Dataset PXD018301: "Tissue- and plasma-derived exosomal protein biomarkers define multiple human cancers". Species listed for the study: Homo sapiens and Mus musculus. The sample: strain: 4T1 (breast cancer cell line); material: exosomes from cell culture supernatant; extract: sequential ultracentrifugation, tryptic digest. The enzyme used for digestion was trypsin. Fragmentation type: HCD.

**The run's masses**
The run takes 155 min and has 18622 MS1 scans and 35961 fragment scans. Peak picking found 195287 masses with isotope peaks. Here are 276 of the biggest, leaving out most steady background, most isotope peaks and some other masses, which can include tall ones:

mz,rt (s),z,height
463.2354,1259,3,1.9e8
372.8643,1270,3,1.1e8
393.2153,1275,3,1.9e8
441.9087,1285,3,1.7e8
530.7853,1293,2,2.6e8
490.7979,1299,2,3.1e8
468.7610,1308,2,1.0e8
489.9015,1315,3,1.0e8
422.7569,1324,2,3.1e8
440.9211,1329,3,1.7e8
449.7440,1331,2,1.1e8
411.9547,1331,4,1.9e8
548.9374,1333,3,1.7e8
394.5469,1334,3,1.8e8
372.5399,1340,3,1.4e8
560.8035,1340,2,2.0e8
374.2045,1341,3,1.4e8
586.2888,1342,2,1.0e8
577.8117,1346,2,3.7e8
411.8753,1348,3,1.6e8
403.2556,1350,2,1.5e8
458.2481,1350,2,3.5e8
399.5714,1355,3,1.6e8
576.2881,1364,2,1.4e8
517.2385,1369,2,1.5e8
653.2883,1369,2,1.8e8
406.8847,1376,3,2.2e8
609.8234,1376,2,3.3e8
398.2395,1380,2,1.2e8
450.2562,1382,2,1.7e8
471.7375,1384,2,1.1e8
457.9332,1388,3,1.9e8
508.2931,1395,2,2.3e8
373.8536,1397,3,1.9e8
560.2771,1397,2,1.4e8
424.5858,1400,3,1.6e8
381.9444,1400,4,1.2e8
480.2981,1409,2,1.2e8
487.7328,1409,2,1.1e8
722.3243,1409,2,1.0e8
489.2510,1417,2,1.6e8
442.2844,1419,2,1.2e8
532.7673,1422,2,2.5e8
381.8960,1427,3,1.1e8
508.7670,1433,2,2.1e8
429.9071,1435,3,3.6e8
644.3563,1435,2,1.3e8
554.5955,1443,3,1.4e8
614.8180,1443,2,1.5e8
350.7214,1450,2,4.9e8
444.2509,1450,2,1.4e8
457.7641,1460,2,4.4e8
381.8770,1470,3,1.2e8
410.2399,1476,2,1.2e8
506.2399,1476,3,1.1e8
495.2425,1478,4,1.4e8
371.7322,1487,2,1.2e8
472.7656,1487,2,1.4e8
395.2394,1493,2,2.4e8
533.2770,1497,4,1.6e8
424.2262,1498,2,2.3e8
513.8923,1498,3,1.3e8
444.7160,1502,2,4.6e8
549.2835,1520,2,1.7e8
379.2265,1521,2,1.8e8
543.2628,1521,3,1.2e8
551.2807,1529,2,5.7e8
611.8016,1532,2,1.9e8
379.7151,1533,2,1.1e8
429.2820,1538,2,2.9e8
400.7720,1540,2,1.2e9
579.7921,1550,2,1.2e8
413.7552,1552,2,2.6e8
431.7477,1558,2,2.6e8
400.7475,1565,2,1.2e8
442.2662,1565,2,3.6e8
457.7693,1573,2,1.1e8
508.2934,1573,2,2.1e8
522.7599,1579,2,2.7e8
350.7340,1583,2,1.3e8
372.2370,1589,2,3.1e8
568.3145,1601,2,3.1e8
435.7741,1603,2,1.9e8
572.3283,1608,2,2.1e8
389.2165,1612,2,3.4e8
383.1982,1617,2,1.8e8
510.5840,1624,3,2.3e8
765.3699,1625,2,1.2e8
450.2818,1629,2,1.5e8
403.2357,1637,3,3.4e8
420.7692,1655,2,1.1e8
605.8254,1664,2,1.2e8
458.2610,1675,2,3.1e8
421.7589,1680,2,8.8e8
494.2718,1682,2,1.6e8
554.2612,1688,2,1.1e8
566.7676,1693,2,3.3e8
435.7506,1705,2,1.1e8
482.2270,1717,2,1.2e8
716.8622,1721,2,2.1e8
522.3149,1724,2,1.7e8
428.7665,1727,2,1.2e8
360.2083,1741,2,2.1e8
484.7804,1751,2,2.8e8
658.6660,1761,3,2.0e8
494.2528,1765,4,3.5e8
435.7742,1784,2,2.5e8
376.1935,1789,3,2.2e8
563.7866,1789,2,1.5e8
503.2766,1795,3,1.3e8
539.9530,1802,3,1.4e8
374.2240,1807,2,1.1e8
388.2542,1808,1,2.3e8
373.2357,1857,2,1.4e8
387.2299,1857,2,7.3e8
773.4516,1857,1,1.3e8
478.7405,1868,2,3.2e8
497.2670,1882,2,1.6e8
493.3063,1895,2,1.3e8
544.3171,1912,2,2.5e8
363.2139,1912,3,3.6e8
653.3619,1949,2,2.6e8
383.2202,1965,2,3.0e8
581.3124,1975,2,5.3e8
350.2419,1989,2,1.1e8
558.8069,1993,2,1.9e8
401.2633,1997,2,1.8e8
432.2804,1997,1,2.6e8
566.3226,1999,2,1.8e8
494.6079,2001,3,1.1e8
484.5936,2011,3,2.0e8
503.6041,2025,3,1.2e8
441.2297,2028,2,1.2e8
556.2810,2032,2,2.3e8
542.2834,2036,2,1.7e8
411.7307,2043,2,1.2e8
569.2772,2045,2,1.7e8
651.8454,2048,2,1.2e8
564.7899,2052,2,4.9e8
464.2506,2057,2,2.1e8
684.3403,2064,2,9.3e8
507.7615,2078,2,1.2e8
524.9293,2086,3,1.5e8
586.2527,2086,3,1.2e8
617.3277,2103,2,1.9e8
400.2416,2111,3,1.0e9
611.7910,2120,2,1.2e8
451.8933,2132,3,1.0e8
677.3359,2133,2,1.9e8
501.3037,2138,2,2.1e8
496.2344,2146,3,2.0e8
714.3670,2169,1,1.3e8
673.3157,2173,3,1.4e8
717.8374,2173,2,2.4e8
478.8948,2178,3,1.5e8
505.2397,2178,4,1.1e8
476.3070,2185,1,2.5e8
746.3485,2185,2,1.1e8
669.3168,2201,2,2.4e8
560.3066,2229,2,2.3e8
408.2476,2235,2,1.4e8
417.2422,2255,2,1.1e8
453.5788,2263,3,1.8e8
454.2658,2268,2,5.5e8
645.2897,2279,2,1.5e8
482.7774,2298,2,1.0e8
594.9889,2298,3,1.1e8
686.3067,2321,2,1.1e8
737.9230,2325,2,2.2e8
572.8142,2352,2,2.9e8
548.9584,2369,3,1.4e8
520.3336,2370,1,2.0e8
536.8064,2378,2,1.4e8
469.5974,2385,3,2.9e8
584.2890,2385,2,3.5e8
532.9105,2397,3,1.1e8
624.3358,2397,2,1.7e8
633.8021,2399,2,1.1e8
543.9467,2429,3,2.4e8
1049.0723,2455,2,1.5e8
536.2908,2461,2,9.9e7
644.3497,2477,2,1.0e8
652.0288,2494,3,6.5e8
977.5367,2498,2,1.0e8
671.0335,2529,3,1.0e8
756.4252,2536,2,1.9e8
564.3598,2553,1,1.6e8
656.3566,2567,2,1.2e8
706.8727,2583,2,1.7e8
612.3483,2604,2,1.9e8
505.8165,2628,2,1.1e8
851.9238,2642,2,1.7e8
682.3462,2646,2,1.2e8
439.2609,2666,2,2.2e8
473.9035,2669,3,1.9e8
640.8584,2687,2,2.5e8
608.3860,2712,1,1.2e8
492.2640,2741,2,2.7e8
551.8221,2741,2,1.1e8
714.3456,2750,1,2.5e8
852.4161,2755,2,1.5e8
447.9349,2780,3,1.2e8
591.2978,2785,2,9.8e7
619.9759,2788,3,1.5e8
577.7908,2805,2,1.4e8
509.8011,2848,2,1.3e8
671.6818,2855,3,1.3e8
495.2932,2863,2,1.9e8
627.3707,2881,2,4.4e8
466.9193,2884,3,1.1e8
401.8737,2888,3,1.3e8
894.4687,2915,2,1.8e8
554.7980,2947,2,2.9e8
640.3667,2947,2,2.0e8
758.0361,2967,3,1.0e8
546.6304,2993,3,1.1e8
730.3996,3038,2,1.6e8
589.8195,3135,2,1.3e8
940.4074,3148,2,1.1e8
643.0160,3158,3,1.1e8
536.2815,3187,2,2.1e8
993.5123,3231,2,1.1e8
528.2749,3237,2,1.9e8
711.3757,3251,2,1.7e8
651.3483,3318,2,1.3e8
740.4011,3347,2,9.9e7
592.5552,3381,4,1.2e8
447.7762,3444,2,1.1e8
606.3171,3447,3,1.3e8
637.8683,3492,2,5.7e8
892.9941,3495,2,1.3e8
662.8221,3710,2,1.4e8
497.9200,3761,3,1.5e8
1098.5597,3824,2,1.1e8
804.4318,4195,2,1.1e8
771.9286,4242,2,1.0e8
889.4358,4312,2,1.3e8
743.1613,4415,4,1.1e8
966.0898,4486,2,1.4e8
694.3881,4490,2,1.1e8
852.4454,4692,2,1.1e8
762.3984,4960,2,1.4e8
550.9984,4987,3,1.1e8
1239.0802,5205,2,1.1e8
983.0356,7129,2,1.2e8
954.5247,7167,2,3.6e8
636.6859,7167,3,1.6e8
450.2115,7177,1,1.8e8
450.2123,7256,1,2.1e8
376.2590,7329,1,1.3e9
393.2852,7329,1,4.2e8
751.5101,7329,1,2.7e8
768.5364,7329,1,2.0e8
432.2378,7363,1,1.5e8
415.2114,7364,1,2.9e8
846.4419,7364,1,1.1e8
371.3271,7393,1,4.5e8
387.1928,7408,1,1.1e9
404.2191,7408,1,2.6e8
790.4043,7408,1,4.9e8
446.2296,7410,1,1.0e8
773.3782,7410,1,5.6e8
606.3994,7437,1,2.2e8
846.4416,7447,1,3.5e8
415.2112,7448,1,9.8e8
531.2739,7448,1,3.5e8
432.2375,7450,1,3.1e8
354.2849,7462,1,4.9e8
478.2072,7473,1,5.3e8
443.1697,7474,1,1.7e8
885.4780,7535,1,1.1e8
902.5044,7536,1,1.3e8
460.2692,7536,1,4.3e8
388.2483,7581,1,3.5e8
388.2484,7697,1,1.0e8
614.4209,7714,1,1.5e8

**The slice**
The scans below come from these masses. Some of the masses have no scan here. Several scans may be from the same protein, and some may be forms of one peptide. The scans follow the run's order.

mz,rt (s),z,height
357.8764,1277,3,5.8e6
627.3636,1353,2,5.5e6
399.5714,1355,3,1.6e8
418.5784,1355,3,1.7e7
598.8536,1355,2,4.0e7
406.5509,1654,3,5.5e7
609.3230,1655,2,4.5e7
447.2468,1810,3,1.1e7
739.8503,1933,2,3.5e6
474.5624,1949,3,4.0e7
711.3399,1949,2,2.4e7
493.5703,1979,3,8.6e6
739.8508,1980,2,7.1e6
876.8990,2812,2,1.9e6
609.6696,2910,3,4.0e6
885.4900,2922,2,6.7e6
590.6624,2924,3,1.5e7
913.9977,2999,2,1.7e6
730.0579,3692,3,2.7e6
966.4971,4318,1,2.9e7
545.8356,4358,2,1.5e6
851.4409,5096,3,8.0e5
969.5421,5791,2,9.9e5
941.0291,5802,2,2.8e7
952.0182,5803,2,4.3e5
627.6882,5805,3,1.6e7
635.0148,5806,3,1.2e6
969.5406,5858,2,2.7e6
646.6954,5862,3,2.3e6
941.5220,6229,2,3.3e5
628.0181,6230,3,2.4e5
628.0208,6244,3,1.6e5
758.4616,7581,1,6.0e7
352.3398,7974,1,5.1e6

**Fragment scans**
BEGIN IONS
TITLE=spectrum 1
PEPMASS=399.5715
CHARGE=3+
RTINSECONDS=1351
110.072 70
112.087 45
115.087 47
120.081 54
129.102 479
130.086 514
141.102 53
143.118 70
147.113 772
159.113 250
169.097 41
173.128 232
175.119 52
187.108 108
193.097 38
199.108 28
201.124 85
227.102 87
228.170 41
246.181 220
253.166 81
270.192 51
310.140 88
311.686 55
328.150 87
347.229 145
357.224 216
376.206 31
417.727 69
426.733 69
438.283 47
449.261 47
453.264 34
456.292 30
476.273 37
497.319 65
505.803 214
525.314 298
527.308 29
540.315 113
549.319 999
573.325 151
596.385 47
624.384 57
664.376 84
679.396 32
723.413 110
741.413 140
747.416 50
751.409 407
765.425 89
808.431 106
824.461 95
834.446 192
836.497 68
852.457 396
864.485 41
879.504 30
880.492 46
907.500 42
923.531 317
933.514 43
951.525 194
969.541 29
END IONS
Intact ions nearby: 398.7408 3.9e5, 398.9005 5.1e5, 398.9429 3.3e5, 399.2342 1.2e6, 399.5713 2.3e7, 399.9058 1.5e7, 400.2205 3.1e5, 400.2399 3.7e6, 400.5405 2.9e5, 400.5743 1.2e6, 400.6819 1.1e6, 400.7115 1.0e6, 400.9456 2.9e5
Peaks accounted for: y10 2+ 549.319; y1 147.113; y1-NH3 130.086; y1-H2O 129.102; a9 923.531; a2 159.113; int. SI-CO 173.128; y2 246.181; int. SIR 357.224; y9 2+ 505.803; b9 951.525; y5 573.325; y3 347.229; y7 741.413; y10-H2O 2+ 540.315; b2 187.108; int. PET-H2O 310.140; int. PE 227.102; int. PET 328.150; int. SI 201.124; b6 624.384; int. IR 270.192; y8 2+ 449.261; a6 596.385; b4-H2O 438.283; y8-NH3 880.492; immonium R-NH3 112.087; b9-H2O 933.514; y2-H2O 228.170; b2-H2O 169.097; y4 476.273; b4 456.292; y8-H2O 879.504; int. PE-CO 199.108
Candidate: VSIRPAPETVK (confidence 99%)
From: Complement C3 (C3, Q2UVX4, Bos taurus), a common contaminant

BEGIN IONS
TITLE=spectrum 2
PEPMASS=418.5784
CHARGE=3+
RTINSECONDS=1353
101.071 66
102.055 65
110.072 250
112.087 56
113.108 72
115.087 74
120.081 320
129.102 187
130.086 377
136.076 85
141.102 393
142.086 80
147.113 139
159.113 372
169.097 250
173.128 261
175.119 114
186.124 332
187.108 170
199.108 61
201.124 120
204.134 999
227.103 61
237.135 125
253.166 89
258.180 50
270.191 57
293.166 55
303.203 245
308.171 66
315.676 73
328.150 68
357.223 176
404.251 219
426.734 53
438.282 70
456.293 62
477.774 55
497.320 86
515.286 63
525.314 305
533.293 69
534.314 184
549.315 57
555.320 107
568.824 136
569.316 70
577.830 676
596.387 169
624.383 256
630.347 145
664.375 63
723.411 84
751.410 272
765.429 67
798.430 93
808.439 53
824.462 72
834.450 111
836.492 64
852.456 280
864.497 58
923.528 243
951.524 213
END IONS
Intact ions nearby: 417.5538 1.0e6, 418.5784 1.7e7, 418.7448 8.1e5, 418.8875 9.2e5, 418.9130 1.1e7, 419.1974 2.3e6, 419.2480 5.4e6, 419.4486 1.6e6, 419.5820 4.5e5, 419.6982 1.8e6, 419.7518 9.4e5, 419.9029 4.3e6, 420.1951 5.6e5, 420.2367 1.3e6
Peaks accounted for: -
Candidate: not identified

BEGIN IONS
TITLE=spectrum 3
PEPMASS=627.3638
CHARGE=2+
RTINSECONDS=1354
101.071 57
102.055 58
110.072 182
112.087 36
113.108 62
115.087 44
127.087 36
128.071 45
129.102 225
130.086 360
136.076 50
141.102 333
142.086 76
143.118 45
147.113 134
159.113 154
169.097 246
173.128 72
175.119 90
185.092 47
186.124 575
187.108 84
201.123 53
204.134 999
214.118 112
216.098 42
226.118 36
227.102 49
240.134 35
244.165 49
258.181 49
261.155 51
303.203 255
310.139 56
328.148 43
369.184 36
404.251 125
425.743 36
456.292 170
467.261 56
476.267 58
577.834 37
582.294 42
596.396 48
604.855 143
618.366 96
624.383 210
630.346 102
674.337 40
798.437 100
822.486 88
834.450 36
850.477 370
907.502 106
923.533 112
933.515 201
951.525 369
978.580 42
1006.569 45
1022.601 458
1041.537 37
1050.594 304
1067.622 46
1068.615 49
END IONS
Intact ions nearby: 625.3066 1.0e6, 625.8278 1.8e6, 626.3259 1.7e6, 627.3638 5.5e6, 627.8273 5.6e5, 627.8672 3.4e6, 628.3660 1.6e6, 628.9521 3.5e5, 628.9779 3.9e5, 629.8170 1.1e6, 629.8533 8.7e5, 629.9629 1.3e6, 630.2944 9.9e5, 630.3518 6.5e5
Peaks accounted for: -
Candidate: not identified

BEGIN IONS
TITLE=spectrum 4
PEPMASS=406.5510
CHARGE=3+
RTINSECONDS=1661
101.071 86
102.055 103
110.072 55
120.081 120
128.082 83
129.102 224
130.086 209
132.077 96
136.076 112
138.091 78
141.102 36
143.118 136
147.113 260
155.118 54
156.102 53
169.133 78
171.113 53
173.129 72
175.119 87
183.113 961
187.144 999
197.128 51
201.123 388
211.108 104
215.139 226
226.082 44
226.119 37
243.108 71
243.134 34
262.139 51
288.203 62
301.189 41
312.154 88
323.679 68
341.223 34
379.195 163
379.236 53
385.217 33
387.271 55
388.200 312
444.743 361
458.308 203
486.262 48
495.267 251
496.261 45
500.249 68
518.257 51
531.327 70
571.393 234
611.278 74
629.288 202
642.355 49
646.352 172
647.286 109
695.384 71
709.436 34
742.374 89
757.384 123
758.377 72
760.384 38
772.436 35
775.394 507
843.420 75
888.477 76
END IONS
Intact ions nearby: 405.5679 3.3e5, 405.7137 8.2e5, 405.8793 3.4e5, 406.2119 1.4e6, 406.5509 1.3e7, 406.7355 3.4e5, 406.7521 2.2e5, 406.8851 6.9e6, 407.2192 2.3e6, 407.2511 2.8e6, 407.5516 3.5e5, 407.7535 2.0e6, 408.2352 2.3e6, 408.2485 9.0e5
Peaks accounted for: y6 775.394; a2 201.123; y7 2+ 444.743; y6 2+ 388.200; y1 147.113; y8 2+ 495.267; y1-H2O 129.102; y1-NH3 130.086; y5 646.352; y6-H2O 2+ 379.195; y6-H2O 757.384; b2-H2O 211.108; a1 102.055; b3-H2O 312.154; y7 888.477; b7 843.420; y4 531.327; y5 2+ 323.679; int. DRLD 500.249; y2 262.139; y8-H2O 2+ 486.262; int. DRL 385.217
Candidate: EVTLEDRLDK (confidence 99%)
From: Complement C3 (C3, Q2UVX4, Bos taurus), a common contaminant

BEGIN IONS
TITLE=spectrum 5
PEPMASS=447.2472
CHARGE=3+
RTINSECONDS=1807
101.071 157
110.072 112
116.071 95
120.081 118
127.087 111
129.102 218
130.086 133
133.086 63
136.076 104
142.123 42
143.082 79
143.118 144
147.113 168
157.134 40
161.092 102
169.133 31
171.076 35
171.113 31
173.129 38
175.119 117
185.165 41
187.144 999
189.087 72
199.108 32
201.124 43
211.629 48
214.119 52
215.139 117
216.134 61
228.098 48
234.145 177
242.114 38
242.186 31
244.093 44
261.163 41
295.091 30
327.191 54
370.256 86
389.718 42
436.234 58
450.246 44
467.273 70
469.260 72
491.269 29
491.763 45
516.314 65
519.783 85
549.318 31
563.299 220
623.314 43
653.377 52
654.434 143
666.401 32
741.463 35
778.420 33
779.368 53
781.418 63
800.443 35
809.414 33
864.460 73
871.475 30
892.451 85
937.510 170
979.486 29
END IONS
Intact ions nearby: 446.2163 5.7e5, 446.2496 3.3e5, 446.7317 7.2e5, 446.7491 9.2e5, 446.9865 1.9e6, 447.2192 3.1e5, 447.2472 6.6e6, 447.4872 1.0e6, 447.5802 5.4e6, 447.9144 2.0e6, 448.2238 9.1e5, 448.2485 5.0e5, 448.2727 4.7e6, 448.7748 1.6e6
Peaks accounted for: a2 187.144; y10 2+ 563.299; y1-H2O 129.102; y2 234.145; y8 937.510; y1 147.113; y1-NH3 130.086; b2 215.139; immonium Y 136.076; int. ST-CO 161.092; y9 2+ 519.783; int. ST 189.087; y8 2+ 469.260; y6 781.418; y2-H2O 216.134; int. LS 201.124; int. LS-CO 173.129; int. ST-H2O 171.076
Candidate: TLSTGVDRYISK (confidence 99%)
From: Complement C3 (C3, Q2UVX4, Bos taurus), a common contaminant

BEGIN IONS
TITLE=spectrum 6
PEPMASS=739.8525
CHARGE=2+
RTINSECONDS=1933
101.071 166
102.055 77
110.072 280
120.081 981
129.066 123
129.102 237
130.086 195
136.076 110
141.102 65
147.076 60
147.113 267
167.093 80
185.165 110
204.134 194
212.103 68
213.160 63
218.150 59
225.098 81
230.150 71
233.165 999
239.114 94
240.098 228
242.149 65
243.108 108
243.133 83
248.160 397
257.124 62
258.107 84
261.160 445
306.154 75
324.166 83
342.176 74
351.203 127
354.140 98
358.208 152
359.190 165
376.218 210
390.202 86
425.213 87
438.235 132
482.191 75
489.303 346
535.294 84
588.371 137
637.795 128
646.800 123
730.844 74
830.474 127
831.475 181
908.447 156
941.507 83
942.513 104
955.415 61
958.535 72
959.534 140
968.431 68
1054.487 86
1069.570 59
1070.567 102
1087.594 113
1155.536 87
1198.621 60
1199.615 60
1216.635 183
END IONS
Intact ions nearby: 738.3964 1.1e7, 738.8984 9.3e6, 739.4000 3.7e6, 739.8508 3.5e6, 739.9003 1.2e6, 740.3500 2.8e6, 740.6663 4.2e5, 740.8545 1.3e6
Peaks accounted for: -
Candidate: no reliable match

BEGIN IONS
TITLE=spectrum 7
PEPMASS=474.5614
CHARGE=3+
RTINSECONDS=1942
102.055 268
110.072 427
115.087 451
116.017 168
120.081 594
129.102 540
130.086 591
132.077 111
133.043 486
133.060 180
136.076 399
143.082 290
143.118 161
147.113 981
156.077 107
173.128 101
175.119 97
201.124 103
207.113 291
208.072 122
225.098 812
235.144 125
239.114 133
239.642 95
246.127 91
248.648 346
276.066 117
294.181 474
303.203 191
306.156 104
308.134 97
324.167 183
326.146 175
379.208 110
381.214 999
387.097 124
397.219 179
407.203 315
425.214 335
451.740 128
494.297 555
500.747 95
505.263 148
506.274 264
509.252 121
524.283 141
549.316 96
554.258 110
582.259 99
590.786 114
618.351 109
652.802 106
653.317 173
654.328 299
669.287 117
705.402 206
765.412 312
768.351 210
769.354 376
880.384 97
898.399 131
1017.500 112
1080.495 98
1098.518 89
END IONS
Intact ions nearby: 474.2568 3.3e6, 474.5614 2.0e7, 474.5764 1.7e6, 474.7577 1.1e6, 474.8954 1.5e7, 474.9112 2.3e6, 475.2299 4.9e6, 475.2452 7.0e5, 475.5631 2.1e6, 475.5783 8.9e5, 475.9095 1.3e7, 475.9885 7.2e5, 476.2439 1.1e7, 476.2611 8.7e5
Peaks accounted for: y3 381.214; y1 147.113; int. SH 225.098; immonium F 120.081; y1-NH3 130.086; y4 494.297; y1-H2O 129.102; immonium C(cam) 133.043; y2 294.181; immonium H 110.072; y6 769.354; b4 425.214; b4-H2O 407.203; y5 654.328; immonium E 102.055; b5-H2O 506.274; b7 768.351; b3 324.167; a4 397.219; int. SHT 326.146; b5 524.283; int. HT 239.114; y7 898.399; int. DC[Carbamidomethyl] 276.066; y11-H2O 2+ 652.802; b3-H2O 306.156; int. TV 201.124; int. TV-CO 173.128; y9-H2O 1080.495; y7-H2O 880.384; int. SHT-H2O 308.134; y9 1098.518
Candidate: VSHTVEDC[Carbamidomethyl]LSFK (confidence 99%)
From: Complement C3 (C3, Q2UVX4, Bos taurus), a common contaminant

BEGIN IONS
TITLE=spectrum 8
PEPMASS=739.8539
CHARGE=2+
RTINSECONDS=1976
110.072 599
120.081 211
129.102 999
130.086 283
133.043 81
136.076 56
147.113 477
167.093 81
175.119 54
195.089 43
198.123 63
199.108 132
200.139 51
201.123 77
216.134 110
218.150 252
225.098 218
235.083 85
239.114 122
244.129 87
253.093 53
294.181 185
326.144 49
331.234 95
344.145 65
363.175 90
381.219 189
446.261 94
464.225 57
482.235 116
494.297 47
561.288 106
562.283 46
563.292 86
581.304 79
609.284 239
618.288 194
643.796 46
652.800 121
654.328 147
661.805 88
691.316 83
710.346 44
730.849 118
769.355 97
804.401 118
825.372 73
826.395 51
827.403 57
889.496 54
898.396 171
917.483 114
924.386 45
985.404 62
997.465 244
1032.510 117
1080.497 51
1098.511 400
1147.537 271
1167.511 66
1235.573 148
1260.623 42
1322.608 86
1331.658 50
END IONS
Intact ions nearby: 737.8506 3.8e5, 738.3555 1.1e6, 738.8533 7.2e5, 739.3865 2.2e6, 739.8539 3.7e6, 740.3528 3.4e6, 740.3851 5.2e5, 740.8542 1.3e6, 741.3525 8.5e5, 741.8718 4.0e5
Relative to scan 7, this peptide measures about 57.03 Da heavier. The peaks in common include that scan's y1, y2, y4, y5, y6, y7 and y9. Moved by the same mass: scan 7's b4 to 482.235, b5 to 581.304, b7 to 825.372.
Peaks accounted for: a1 129.102; immonium H 110.072; y1 147.113; y9 1098.511; y1-NH3 130.086; y8 997.465; y10-H2O 2+ 609.284; int. SH 225.098; immonium F 120.081; y10 2+ 618.288; y2 294.181; y7 898.396; y10 1235.573; y5 654.328; int. HT 239.114; y11-H2O 2+ 652.800; parent-H2O 2+ 730.849; b4 482.235; a2 216.134; y6 769.355; b3-H2O 363.175; y11 2+ 661.805; b2 244.129; y11 1322.608; b5-H2O 563.292; immonium C(cam) 133.043; b5 581.304; int. TV 201.123; b7 825.372; b10-H2O 1167.511; int. VED 344.145; b8 985.404; b4-H2O 464.225; int. SHT 326.144; y4 494.297; b6 710.346
Candidate: [Carbamidomethyl]-VSHTVEDC[Carbamidomethyl]LSFK (confidence 85%)
From: Complement C3 (C3, Q2UVX4, Bos taurus), a common contaminant

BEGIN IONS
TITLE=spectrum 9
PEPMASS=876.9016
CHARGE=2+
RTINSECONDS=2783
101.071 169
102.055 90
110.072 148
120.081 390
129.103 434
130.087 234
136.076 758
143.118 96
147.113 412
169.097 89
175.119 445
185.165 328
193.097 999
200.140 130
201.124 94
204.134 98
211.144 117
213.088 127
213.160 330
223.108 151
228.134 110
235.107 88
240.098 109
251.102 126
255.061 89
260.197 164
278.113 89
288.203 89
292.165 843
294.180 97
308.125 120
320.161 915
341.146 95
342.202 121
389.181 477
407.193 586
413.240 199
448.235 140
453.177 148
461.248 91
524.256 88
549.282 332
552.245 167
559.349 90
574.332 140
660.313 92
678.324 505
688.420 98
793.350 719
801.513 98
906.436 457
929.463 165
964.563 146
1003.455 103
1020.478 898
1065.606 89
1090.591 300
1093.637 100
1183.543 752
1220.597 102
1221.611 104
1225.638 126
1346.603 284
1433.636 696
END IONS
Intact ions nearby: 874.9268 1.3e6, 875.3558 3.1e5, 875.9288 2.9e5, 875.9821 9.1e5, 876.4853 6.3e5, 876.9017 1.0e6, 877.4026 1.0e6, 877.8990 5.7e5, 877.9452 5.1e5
Peaks accounted for: b2 320.161; y8 1020.478; a2 292.165; immonium Y 136.076; y9 1183.543; y6 793.350; y11 1433.636; b3 407.193; y5 678.324; b3-H2O 389.181; y7 906.436; y1 175.119; a1 129.103; y4 549.282; y10 1346.603; b4-H2O 552.245; int. YS-CO 223.108; y3 448.235; int. NL-CO 200.140; int. YS 251.102; int. NL 228.134; y8-NH3 1003.455; y5-H2O 660.313; immonium E 102.055; y2 288.203; int. YN 278.113
Candidate: [Carbamidomethyl]-VYSYYNLDETC[Carbamidomethyl]IR (confidence 70%)
From: Complement C3 (C3, Q2UVX4, Bos taurus), a common contaminant, if the peptide is right

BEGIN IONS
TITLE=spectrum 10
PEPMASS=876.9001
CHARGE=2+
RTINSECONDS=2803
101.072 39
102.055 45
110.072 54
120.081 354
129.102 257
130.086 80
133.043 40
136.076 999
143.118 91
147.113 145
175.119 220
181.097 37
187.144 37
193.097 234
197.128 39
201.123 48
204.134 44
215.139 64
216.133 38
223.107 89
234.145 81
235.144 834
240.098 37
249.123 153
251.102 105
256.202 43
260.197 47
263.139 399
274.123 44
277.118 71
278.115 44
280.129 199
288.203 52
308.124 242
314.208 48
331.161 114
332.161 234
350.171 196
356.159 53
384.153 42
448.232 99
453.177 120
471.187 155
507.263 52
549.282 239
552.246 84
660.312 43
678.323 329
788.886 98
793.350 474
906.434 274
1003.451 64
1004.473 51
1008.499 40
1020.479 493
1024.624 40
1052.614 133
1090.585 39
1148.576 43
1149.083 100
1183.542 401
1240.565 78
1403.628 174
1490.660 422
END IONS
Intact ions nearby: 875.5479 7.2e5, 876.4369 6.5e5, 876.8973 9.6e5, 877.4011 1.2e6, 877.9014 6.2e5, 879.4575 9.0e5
Peaks accounted for: -
Candidate: none found

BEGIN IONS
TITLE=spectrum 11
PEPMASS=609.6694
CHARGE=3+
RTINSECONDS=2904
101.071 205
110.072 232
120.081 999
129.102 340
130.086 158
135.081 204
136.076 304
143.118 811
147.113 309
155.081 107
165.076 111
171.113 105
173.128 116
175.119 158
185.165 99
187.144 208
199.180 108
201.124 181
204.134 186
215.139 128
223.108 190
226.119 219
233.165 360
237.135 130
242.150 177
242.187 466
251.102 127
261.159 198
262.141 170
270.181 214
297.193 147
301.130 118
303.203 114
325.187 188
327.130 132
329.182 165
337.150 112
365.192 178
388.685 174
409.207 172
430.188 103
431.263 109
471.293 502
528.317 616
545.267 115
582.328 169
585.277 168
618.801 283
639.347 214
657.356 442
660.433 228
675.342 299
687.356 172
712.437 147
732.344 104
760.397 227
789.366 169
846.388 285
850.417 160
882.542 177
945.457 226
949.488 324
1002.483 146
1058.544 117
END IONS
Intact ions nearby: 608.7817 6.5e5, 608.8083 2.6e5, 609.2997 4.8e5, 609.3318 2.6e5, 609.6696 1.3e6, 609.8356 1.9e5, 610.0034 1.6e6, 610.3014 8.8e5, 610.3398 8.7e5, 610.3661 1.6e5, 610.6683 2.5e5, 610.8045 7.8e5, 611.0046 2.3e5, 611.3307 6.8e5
Peaks accounted for: -
Candidate: none found

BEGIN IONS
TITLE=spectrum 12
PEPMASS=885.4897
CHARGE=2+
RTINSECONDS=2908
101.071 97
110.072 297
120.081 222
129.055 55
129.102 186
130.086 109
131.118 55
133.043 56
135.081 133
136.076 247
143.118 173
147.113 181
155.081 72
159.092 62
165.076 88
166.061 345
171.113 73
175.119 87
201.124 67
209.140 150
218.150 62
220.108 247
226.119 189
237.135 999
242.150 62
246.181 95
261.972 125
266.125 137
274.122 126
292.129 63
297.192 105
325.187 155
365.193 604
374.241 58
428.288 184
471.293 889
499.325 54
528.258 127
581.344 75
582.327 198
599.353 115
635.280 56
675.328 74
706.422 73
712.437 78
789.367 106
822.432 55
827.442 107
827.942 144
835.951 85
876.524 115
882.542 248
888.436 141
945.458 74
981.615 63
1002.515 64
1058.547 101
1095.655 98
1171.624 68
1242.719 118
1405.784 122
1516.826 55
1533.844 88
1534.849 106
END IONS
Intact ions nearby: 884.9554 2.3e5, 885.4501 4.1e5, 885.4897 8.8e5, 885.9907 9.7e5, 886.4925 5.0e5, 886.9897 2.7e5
Peaks accounted for: b2 237.135; y5 471.293; b3 365.193; immonium H 110.072; y9 882.542; immonium Y 136.076; immonium F 120.081; y6-NH3 582.327; int. QP 226.119; y1-H2O 129.102; y1 147.113; int. GL-CO 143.118; int. PGAV 325.187; a2 209.140; y15-NH3 2+ isotope 827.942; b7 888.436; int. HQ 266.125; b4 528.258; y13 1405.784; y12 1242.719; y6 599.353; y1-NH3 130.086; y15-NH3 2+ 827.442; b6 789.367; y14 isotope 1534.849; b9 1058.547; y11 1095.655; immonium Q 101.071; y2 246.181; y14 1533.844; y15 2+ 835.951; y7 712.437; b8 945.458; b5 675.328; int. GL 171.113; int. PG 155.081; b10 1171.624; int. QY 292.129; y10 981.615; int. IQ 242.150; y4 374.241; y14-NH3 1516.826
Candidate: VHQYFNVGLIQPGAVK (confidence 99%)
From: Complement C3 (C3, Q2UVX4, Bos taurus), a common contaminant

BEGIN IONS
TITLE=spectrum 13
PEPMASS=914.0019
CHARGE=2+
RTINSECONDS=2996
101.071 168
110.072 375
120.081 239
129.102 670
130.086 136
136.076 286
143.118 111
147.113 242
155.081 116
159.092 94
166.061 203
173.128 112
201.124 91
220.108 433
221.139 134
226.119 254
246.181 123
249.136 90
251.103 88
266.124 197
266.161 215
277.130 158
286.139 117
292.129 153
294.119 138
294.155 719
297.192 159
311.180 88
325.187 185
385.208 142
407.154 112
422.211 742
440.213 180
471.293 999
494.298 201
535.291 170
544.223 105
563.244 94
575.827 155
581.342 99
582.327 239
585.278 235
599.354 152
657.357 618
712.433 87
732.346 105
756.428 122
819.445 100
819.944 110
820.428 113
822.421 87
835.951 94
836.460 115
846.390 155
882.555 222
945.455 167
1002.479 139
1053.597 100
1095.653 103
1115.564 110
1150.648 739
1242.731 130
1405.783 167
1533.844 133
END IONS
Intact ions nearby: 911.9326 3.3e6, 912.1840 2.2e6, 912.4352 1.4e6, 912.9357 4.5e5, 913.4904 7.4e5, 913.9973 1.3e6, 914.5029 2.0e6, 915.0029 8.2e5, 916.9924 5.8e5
Relative to scan 12, the neutral mass is about 57.02 Da heavier. Shared peaks include scan 12's y5, y6, y7, y11, y12, y13, y14 and y15 2+. Moved by the same mass: scan 12's b2 to 294.155, b3 to 422.211, b4 to 585.278, b5 to 732.346, b6 to 846.390.
Peaks accounted for: y5 471.293; b3 422.211; b2 294.155; a1 129.102; immonium H 110.072; immonium Y 136.076; int. QP 226.119; y1 147.113; immonium F 120.081; y6-NH3 582.327; b4 585.278; a2 266.161; int. HQ 266.124; int. PGAV 325.187; immonium Q 101.071; b7 945.455; y13 1405.783; b6 846.390; int. QY 292.129; y6 599.354; b8 1002.479; y1-NH3 130.086; y14 1533.844; y12 1242.731; y2 246.181; int. PG 155.081; b9 1115.564; b5 732.346; y11 1095.653; y15 2+ 835.951; y7 712.433
Candidate: [Carbamidomethyl]-VHQYFNVGLIQPGAVK (confidence 75%) / VH[Carbamidomethyl]QYFNVGLIQPGAVK (confidence 10%)
The peaks do not settle the modification site.
From: Complement C3 (C3, Q2UVX4, Bos taurus), a common contaminant

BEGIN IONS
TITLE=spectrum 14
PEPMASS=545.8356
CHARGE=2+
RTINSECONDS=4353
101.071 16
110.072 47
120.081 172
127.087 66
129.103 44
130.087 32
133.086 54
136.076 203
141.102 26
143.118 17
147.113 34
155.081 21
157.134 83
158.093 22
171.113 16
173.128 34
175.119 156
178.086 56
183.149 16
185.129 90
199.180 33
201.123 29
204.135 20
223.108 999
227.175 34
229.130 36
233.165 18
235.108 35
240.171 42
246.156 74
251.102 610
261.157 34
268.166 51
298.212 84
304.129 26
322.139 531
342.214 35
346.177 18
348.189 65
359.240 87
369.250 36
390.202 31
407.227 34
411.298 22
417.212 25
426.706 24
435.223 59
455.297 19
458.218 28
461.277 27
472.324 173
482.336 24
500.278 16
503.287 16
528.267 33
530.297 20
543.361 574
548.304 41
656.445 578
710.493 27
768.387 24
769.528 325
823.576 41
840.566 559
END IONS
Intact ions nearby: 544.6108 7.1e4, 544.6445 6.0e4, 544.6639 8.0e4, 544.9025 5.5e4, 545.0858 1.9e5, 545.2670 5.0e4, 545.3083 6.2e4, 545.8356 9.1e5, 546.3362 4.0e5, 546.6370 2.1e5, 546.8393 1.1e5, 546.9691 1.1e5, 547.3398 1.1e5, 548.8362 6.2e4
Peaks accounted for: a2 223.108; b2 251.102; y6 656.445; y5 543.361; y8 840.566; b3 322.139; y7 769.528; immonium Y 136.076; y4 472.324; y1 175.119; int. AL 185.129; y3 359.240; int. ALL 298.212; int. AL-CO 157.134; y2 246.156; int. YAL 348.189; b4 435.223; b5 548.304; y2-NH3 229.130; int. ALLA 369.250; y3-NH3 342.214; int. YA 235.108; a4 407.227; int. LL 227.175; int. LL-CO 199.180; int. YALL 461.277; b3-H2O 304.129; b4-H2O 417.212; y1-NH3 158.093; int. LLAL 411.298; b5-H2O 530.297; y4-NH3 455.297
Candidate: SYALLALLAR (confidence 99%)
From: Complement C3 (C3, Q2UVX4, Bos taurus), a common contaminant

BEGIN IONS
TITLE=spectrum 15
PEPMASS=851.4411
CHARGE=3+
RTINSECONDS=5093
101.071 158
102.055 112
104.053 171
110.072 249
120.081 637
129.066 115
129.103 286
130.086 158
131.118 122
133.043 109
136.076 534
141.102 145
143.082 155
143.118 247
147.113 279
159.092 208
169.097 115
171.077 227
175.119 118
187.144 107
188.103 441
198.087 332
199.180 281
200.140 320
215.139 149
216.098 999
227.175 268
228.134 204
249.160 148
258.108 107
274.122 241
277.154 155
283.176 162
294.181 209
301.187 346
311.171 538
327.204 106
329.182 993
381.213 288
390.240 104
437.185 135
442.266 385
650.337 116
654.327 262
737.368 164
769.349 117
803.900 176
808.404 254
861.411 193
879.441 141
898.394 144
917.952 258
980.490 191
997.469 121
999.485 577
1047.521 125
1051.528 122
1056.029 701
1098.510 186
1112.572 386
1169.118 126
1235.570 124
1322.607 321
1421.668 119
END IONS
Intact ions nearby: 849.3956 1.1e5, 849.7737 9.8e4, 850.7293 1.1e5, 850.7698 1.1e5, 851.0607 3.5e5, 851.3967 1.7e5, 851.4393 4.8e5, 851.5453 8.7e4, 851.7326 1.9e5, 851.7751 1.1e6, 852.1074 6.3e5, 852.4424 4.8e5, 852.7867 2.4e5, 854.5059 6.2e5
Against scan 8, the neutral mass is about 1073.61 Da heavier. Recurring here: that scan's y2, y5, y6, y7, y8, y9, y10 and y11.
Peaks accounted for: b2 216.098; b3 329.182; y17 2+ 1056.029; immonium F 120.081; y16 2+ 999.485; b3-H2O 311.171; immonium Y 136.076; a2 188.103; y18 2+ 1112.572; b4 442.266; a3 301.187; b2-H2O 198.087; y11 1322.607; y3 381.213; y1-H2O 129.103; int. LI-CO 199.180; y1 147.113; int. LI 227.175; y5 654.327; y15 2+ 917.952; immonium H 110.072; int. C[Carbamidomethyl]L 274.122; y2 294.181; y14 2+ 861.411; y9 1098.510; y13 2+ 803.900; y1-NH3 130.086; y2-NH3 277.154; int. TL 215.139; y7 898.394; y19 2+ 1169.118; y17-NH3 2+ 1047.521; y10 1235.570; y8 997.469; y12 1421.668; y6 769.349; immonium E 102.055; immonium C(cam) 133.043; int. TL-CO 187.144; int. IIY 390.240
Candidate: NTLIIYLDK[Carbamidomethyl]VSHTVEDC[Carbamidomethyl]LSFK (confidence 85%) / NTLIIYLD[Carbamidomethyl]KVSHTVEDC[Carbamidomethyl]LSFK (confidence 5%)
The peaks do not settle the modification site.
From: Complement C3 (C3, Q2UVX4, Bos taurus), a common contaminant

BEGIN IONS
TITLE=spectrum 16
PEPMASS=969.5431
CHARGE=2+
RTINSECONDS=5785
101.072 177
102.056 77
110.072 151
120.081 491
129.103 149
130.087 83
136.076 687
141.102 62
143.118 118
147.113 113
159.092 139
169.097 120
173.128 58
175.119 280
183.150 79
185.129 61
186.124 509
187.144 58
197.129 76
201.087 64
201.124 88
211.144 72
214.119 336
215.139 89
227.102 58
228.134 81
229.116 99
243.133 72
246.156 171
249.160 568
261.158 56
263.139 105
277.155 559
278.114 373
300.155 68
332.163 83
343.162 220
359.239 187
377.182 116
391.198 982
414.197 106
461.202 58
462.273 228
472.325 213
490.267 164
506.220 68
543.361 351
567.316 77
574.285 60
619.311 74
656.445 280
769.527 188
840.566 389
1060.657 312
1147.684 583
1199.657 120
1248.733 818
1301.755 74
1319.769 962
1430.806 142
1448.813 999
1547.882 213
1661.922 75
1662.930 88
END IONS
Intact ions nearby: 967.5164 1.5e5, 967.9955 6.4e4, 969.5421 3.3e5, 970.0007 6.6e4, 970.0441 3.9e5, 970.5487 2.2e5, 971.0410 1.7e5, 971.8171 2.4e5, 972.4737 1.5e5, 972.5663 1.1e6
Peaks accounted for: -
Candidate: no peptide assigned

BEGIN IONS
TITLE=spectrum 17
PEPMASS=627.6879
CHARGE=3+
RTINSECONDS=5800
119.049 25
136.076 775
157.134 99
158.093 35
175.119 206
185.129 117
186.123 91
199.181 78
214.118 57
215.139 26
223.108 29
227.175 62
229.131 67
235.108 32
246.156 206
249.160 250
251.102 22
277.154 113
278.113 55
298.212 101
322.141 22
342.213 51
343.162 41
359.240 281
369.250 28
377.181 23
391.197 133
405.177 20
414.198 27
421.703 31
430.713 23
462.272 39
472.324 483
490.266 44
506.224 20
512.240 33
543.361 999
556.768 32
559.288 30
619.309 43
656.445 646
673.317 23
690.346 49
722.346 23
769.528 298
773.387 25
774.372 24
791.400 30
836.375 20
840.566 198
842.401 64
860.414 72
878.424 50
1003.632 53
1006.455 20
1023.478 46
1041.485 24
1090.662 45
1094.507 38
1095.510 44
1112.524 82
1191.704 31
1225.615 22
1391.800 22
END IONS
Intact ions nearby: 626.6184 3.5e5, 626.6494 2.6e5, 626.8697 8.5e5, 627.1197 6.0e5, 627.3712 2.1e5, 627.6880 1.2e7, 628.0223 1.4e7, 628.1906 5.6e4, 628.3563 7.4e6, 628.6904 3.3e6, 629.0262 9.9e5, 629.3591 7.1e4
Against scan 14, this peptide measures about 790.39 Da heavier. The peaks in common include that scan's y1, y2, y3, y4, y5, y6, y7 and y8. Moved by the same mass: that scan's b2 to 1041.485 (b9 here), b3 to 1112.524 (b10 here), b4 to 1225.615 (b11 here).
Peaks accounted for: y5 543.361; immonium Y 136.076; y6 656.445; y4 472.324; y7 769.528; y3 359.240; a2 249.160; y1 175.119; y2 246.156; y8 840.566; b3 391.197; int. AL 185.129; b2 277.154; int. ALL 298.212; int. AL-CO 157.134; int. NV-CO 186.123; b10 1112.524; int. LL-CO 199.181; b8-H2O 860.414; y2-NH3 229.131; int. LL 227.175; int. NV 214.118; int. YN 278.113; y9 1003.632; y3-NH3 342.213; b8 878.424; b6 690.346; b9-H2O 1023.478; y10 1090.662; b10-H2O isotope 1095.510; b4 490.266; b5 619.309; int. NVE 343.162; a4 462.272; b10-H2O 1094.507; y1-NH3 158.093; int. YA 235.108; y11 1191.704; b7 791.400; int. SY-CO 223.108; int. ALLA 369.250; int. NVEA 414.198; b7-H2O 773.387; b9 1041.485; b7-NH3 774.372; int. YNV 377.181; b6-NH3 673.317; int. SYA 322.141; int. SY 251.102; b11 1225.615; y13 1391.800; int. YNVE 506.224
Candidate: LYNVEATSYALLALLAR (confidence 99%)
From: Complement C3 (C3, Q2UVX4, Bos taurus), a common contaminant

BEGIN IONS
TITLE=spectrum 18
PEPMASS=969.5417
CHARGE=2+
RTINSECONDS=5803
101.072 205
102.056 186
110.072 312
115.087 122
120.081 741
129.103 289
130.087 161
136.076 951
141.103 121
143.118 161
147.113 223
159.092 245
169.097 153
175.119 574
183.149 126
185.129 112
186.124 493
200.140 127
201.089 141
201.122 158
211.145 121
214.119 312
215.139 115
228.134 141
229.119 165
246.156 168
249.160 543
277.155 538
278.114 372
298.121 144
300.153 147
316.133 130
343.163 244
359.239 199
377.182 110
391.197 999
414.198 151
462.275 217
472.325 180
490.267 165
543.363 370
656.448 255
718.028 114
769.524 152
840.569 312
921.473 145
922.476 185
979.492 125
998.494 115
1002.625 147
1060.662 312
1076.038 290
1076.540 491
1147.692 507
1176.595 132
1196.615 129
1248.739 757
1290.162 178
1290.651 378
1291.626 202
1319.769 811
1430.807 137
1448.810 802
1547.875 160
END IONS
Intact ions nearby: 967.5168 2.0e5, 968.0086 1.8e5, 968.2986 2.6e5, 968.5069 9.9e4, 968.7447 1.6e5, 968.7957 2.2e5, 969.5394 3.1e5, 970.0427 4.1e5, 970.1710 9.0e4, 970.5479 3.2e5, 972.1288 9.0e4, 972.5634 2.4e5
Peaks accounted for: -
Candidate: not identified

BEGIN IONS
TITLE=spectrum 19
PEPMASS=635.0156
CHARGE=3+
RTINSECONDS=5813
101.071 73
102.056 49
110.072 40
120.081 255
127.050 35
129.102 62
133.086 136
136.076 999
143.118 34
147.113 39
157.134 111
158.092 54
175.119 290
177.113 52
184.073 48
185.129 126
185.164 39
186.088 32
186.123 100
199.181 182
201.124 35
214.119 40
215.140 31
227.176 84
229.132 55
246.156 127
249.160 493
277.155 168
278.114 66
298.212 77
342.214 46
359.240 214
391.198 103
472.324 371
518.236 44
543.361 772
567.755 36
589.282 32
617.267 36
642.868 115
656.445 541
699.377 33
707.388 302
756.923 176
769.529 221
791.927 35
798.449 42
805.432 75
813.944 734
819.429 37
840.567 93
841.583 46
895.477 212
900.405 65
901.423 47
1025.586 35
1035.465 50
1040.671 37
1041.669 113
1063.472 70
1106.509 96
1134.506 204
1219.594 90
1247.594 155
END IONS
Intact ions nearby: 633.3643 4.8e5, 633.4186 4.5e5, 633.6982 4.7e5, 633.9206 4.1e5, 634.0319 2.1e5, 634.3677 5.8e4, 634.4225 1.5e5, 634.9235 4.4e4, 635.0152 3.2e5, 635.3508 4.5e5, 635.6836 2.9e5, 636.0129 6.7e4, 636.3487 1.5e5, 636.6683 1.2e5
Compared with scan 17, the neutral mass is about 21.98 Da heavier. Shared peaks include that scan's y1, y2, y3, y4, y5, y6, y7 and y8. Moved by the same mass: scan 17's b8 to 900.405, b9 to 1063.472, b10 to 1134.506, b11 to 1247.594.
Peaks accounted for: immonium Y 136.076; y5 543.361; y15 2+ 813.944; y6 656.445; a2 249.160; y4 472.324; y13 2+ 707.388; y1 175.119; y7 769.529; y3 359.240; y16 2+ 895.477; b10 1134.506; int. LL-CO 199.181; y14 2+ 756.923; b2 277.155; b11 1247.594; y2 246.156; int. AL 185.129; int. AL-CO 157.134; b3 391.198; int. NV-CO 186.123; a10 1106.509; y8 840.567; a11 1219.594; int. LL 227.176; int. ALL 298.212; y15-NH3 2+ 805.432; b9 1063.472; int. YN 278.114; b8 900.405; y2-NH3 229.132; y1-NH3 158.092; y3-NH3 342.214; int. NV 214.119
Candidate: LYNVEATSYALLALLAR, carrying a sodium ion in place of a proton (+21.982 Da) at an undetermined site (confidence 90%)
From: Complement C3 (C3, Q2UVX4, Bos taurus), a common contaminant

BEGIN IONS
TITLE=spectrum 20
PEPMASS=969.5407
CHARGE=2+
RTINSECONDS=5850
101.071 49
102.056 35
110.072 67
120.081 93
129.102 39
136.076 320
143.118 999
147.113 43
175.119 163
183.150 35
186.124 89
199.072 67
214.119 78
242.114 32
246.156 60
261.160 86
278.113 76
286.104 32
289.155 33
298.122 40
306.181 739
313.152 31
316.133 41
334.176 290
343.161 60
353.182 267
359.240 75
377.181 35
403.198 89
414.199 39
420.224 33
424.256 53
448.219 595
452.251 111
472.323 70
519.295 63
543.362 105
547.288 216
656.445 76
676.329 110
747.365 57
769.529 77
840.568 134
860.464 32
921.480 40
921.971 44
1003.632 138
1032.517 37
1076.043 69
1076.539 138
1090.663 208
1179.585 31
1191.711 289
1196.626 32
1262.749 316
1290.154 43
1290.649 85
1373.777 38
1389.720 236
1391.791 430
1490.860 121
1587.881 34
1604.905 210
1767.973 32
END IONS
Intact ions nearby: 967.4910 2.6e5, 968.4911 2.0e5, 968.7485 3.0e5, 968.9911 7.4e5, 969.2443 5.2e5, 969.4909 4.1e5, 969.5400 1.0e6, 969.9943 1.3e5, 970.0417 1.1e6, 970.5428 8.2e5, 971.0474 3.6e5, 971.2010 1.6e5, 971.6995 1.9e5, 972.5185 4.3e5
Relative to scan 17, this peptide measures about 57.02 Da heavier. Recurring here: scan 17's y5, y6, y7, y8, y9, y10, y11 and y13. Moved by the same mass: that scan's b2 to 334.176, b3 to 448.219, b4 to 547.288, b5 to 676.329, b6 to 747.365.
Peaks accounted for: a1 143.118; a2 306.181; b3 448.219; y13 1391.791; immonium Y 136.076; y12 1262.749; b2 334.176; y11 1191.711; b4 547.288; y15 1604.905; y10 1090.663; y1 175.119; y9 1003.632; y8 840.568; y14 1490.860; b5 676.329; y5 543.362; int. NV-CO 186.124; int. NV 214.119; y7 769.529; int. YN 278.113; y6 656.445; y3 359.240; y4 472.323; a4 519.295; int. NVE 343.161; y2 246.156; b6 747.365; int. NVEA 414.199; y13-H2O 1373.777; int. YNV 377.181; immonium E 102.056; y15-NH3 1587.881; a3 420.224; y16 1767.973
Candidate: [Carbamidomethyl]-LYNVEATSYALLALLAR (confidence 85%)
From: Complement C3 (C3, Q2UVX4, Bos taurus), a common contaminant

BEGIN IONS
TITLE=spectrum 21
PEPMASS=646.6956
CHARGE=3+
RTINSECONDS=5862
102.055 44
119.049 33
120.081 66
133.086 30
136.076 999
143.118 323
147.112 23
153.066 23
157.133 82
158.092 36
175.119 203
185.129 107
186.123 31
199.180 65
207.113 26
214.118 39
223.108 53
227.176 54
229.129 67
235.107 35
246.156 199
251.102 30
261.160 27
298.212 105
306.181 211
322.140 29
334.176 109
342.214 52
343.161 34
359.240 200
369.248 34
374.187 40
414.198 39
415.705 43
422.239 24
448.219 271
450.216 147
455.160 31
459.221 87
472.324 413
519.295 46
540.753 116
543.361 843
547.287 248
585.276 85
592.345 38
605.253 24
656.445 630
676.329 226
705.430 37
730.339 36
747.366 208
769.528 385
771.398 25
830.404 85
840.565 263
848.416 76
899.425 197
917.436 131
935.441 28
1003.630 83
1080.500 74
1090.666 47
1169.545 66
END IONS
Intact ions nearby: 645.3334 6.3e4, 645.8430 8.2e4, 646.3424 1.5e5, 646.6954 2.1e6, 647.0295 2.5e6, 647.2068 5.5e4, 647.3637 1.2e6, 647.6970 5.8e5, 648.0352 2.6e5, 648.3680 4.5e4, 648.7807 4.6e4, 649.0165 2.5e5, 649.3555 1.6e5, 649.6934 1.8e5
The same neutral mass as scan 20, in a different charge state and at about the same time. The peaks in common include that scan's y3, y4, y5, y6, y7, y8, y9 and y10.
Peaks accounted for: immonium Y 136.076; y5 543.361; y6 656.445; y4 472.324; y7 769.528; a1 143.118; b3 448.219; y8 840.565; b4 547.287; b5 676.329; a2 306.181; b6 747.366; y1 175.119; y3 359.240; y2 246.156; b8-H2O 917.436; b2 334.176; int. AL 185.129; int. ALL 298.212; b7-H2O 830.404; y9 1003.630; int. AL-CO 157.133; b7 848.416; b9-H2O 1080.500; y2-NH3 229.129; b10 1169.545; int. LL-CO 199.180; int. LL 227.176; int. SY-CO 223.108; y3-NH3 342.214; y10 1090.666; a4 519.295; immonium E 102.055; int. NVEA 414.198; int. NV 214.118; b6-NH3 730.339; y1-NH3 158.092; int. YA 235.107; int. NVE 343.161; int. ALLA 369.248; int. NV-CO 186.123; int. SY 251.102; int. SYA 322.140; b8 935.441; int. YA-CO 207.113
Candidate: [Carbamidomethyl]-LYNVEATSYALLALLAR (confidence 70%)
From: Complement C3 (C3, Q2UVX4, Bos taurus), a common contaminant, if the peptide is right

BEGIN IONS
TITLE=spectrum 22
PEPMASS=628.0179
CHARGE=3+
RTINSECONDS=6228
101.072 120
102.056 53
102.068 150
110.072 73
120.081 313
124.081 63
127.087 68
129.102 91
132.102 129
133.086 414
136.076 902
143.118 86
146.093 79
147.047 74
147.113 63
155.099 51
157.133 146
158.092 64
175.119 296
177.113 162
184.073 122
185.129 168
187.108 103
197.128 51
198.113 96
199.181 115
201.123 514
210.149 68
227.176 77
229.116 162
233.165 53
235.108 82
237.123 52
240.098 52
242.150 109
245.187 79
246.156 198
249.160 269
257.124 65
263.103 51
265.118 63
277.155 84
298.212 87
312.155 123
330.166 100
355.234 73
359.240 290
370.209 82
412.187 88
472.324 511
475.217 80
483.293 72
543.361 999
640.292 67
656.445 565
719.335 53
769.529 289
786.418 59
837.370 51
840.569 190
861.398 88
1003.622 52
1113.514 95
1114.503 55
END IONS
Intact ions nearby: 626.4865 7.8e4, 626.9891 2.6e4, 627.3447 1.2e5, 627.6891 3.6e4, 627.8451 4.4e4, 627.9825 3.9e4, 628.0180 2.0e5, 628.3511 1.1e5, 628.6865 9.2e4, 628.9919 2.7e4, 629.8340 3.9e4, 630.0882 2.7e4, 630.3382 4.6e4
Against scan 17, this peptide measures about 0.99 Da heavier. The peaks in common include that scan's y2, y3, y4, y5, y6, y7, y8 and y9. Moved by the same mass: that scan's b10 to 1113.514.
Peaks accounted for: y5 543.361; immonium Y 136.076; y6 656.445; int. VE-CO 201.123; y4 472.324; y1 175.119; y3 359.240; y7 769.529; a2 249.160; y2 246.156; y8 840.569; int. AL 185.129; int. VE 229.116; int. AL-CO 157.133; int. LL-CO 199.181; b10 1113.514; b8-H2O 861.398; int. ALL 298.212; b2 277.155; int. YA 235.108; int. LL 227.176; y1-NH3 158.092; immonium E 102.056; y9 1003.622
Candidate: LYN[Deamidated]VEATSYALLALLAR (confidence 90%)
From: Complement C3 (C3, Q2UVX4, Bos taurus), a common contaminant

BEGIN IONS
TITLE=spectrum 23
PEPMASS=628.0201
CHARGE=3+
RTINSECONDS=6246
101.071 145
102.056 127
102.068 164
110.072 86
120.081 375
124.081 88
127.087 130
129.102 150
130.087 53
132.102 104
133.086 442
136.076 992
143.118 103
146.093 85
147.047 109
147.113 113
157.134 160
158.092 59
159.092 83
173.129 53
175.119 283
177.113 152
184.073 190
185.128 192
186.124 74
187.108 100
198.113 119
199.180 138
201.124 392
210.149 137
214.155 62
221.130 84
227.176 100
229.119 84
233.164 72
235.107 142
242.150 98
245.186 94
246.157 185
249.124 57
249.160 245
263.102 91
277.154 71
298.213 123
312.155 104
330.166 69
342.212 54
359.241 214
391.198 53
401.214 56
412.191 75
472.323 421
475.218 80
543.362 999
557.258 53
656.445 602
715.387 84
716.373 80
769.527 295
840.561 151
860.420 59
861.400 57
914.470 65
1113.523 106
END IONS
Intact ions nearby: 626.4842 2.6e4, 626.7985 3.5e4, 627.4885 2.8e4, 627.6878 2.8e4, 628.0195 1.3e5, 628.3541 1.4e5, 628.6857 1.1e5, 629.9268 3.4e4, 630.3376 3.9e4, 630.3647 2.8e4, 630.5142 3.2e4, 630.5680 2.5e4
Peaks accounted for: y5 543.362; immonium Y 136.076; y6 656.445; y4 472.323; int. VE-CO 201.124; y7 769.527; y1 175.119; a2 249.160; y3 359.241; int. AL 185.128; y2 246.157; int. AL-CO 157.134; y8 840.561; int. YA 235.107; int. LL-CO 199.180; immonium E 102.056; int. ALL 298.213; int. LL 227.176; int. VE 229.119; b2 277.154; y1-NH3 158.092; b8-H2O 860.420; b8-NH3 861.400; y3-NH3 342.212; b3 391.198
Candidate: LYNVEATSYALLALLAR with an M+1 precursor (confidence 70%) / LYN[Deamidated]VEATSYALLALLAR (confidence 5%)
Deamidation and a 13C precursor both add about 1 Da.
From: Complement C3 (C3, Q2UVX4, Bos taurus), a common contaminant, if the peptide is right

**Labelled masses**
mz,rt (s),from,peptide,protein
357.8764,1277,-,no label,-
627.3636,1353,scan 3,no label,-
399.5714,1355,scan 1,VSIRPAPETVK,"C3 of Bos taurus, a contaminant"
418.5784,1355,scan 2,no label,-
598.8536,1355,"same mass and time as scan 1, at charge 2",VSIRPAPETVK,"C3 of Bos taurus, a contaminant"
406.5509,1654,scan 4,EVTLEDRLDK,"C3 of Bos taurus, a contaminant"
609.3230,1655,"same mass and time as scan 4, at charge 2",EVTLEDRLDK,"C3 of Bos taurus, a contaminant"
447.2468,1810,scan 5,TLSTGVDRYISK,"C3 of Bos taurus, a contaminant"
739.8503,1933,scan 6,no label,-
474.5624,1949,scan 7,VSHTVEDC[Carbamidomethyl]LSFK,"C3 of Bos taurus, a contaminant"
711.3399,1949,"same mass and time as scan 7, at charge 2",VSHTVEDC[Carbamidomethyl]LSFK,"C3 of Bos taurus, a contaminant"
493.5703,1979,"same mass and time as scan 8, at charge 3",[Carbamidomethyl]-VSHTVEDC[Carbamidomethyl]LSFK,"C3 of Bos taurus, a contaminant"
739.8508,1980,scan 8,[Carbamidomethyl]-VSHTVEDC[Carbamidomethyl]LSFK,"C3 of Bos taurus, a contaminant"
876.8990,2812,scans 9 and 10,[Carbamidomethyl]-VYSYYNLDETC[Carbamidomethyl]IR (uncertain),"C3 of Bos taurus, a contaminant, if the peptide is right"
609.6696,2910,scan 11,no label,-
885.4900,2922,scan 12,VHQYFNVGLIQPGAVK,"C3 of Bos taurus, a contaminant"
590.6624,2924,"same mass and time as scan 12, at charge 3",VHQYFNVGLIQPGAVK,"C3 of Bos taurus, a contaminant"
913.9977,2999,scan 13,[Carbamidomethyl]-VHQYFNVGLIQPGAVK (site uncertain),"C3 of Bos taurus, a contaminant"
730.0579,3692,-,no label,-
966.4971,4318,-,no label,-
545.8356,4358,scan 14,SYALLALLAR,"C3 of Bos taurus, a contaminant"
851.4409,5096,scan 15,NTLIIYLDK[Carbamidomethyl]VSHTVEDC[Carbamidomethyl]LSFK (site uncertain),"C3 of Bos taurus, a contaminant"
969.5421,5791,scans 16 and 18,no label,-
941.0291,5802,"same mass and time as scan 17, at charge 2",LYNVEATSYALLALLAR,"C3 of Bos taurus, a contaminant"
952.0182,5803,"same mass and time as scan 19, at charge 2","LYNVEATSYALLALLAR plus a sodium ion in place of a proton (+21.982 Da), site not determined","C3 of Bos taurus, a contaminant"
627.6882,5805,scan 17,LYNVEATSYALLALLAR,"C3 of Bos taurus, a contaminant"
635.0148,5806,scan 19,LYNVEATSYALLALLAR with a sodium ion in place of a proton (+21.982 Da) (unlocalised),"C3 of Bos taurus, a contaminant"
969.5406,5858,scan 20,[Carbamidomethyl]-LYNVEATSYALLALLAR,"C3 of Bos taurus, a contaminant"
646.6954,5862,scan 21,[Carbamidomethyl]-LYNVEATSYALLALLAR (uncertain),"C3 of Bos taurus, a contaminant, if the peptide is right"
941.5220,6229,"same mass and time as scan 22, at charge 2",LYN[Deamidated]VEATSYALLALLAR,"C3 of Bos taurus, a contaminant"
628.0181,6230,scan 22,LYN[Deamidated]VEATSYALLALLAR,"C3 of Bos taurus, a contaminant"
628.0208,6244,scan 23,LYNVEATSYALLALLAR with an M+1 precursor (uncertain),"C3 of Bos taurus, a contaminant, if the peptide is right"
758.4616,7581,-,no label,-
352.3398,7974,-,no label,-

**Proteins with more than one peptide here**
- Scans 1, 4, 5, 7, 8, 12, 13, 14, 15, 17, 19, 20 and 22: 8 peptides of Complement C3 (C3, Q2UVX4, Bos taurus), a common contaminant. These scans cover residues 1226-1242, 1364-1374, 1419-1430, 1440-1476 and 1524-1533 of its 1661 residues. Scans 9, 21 and 23 may belong here too.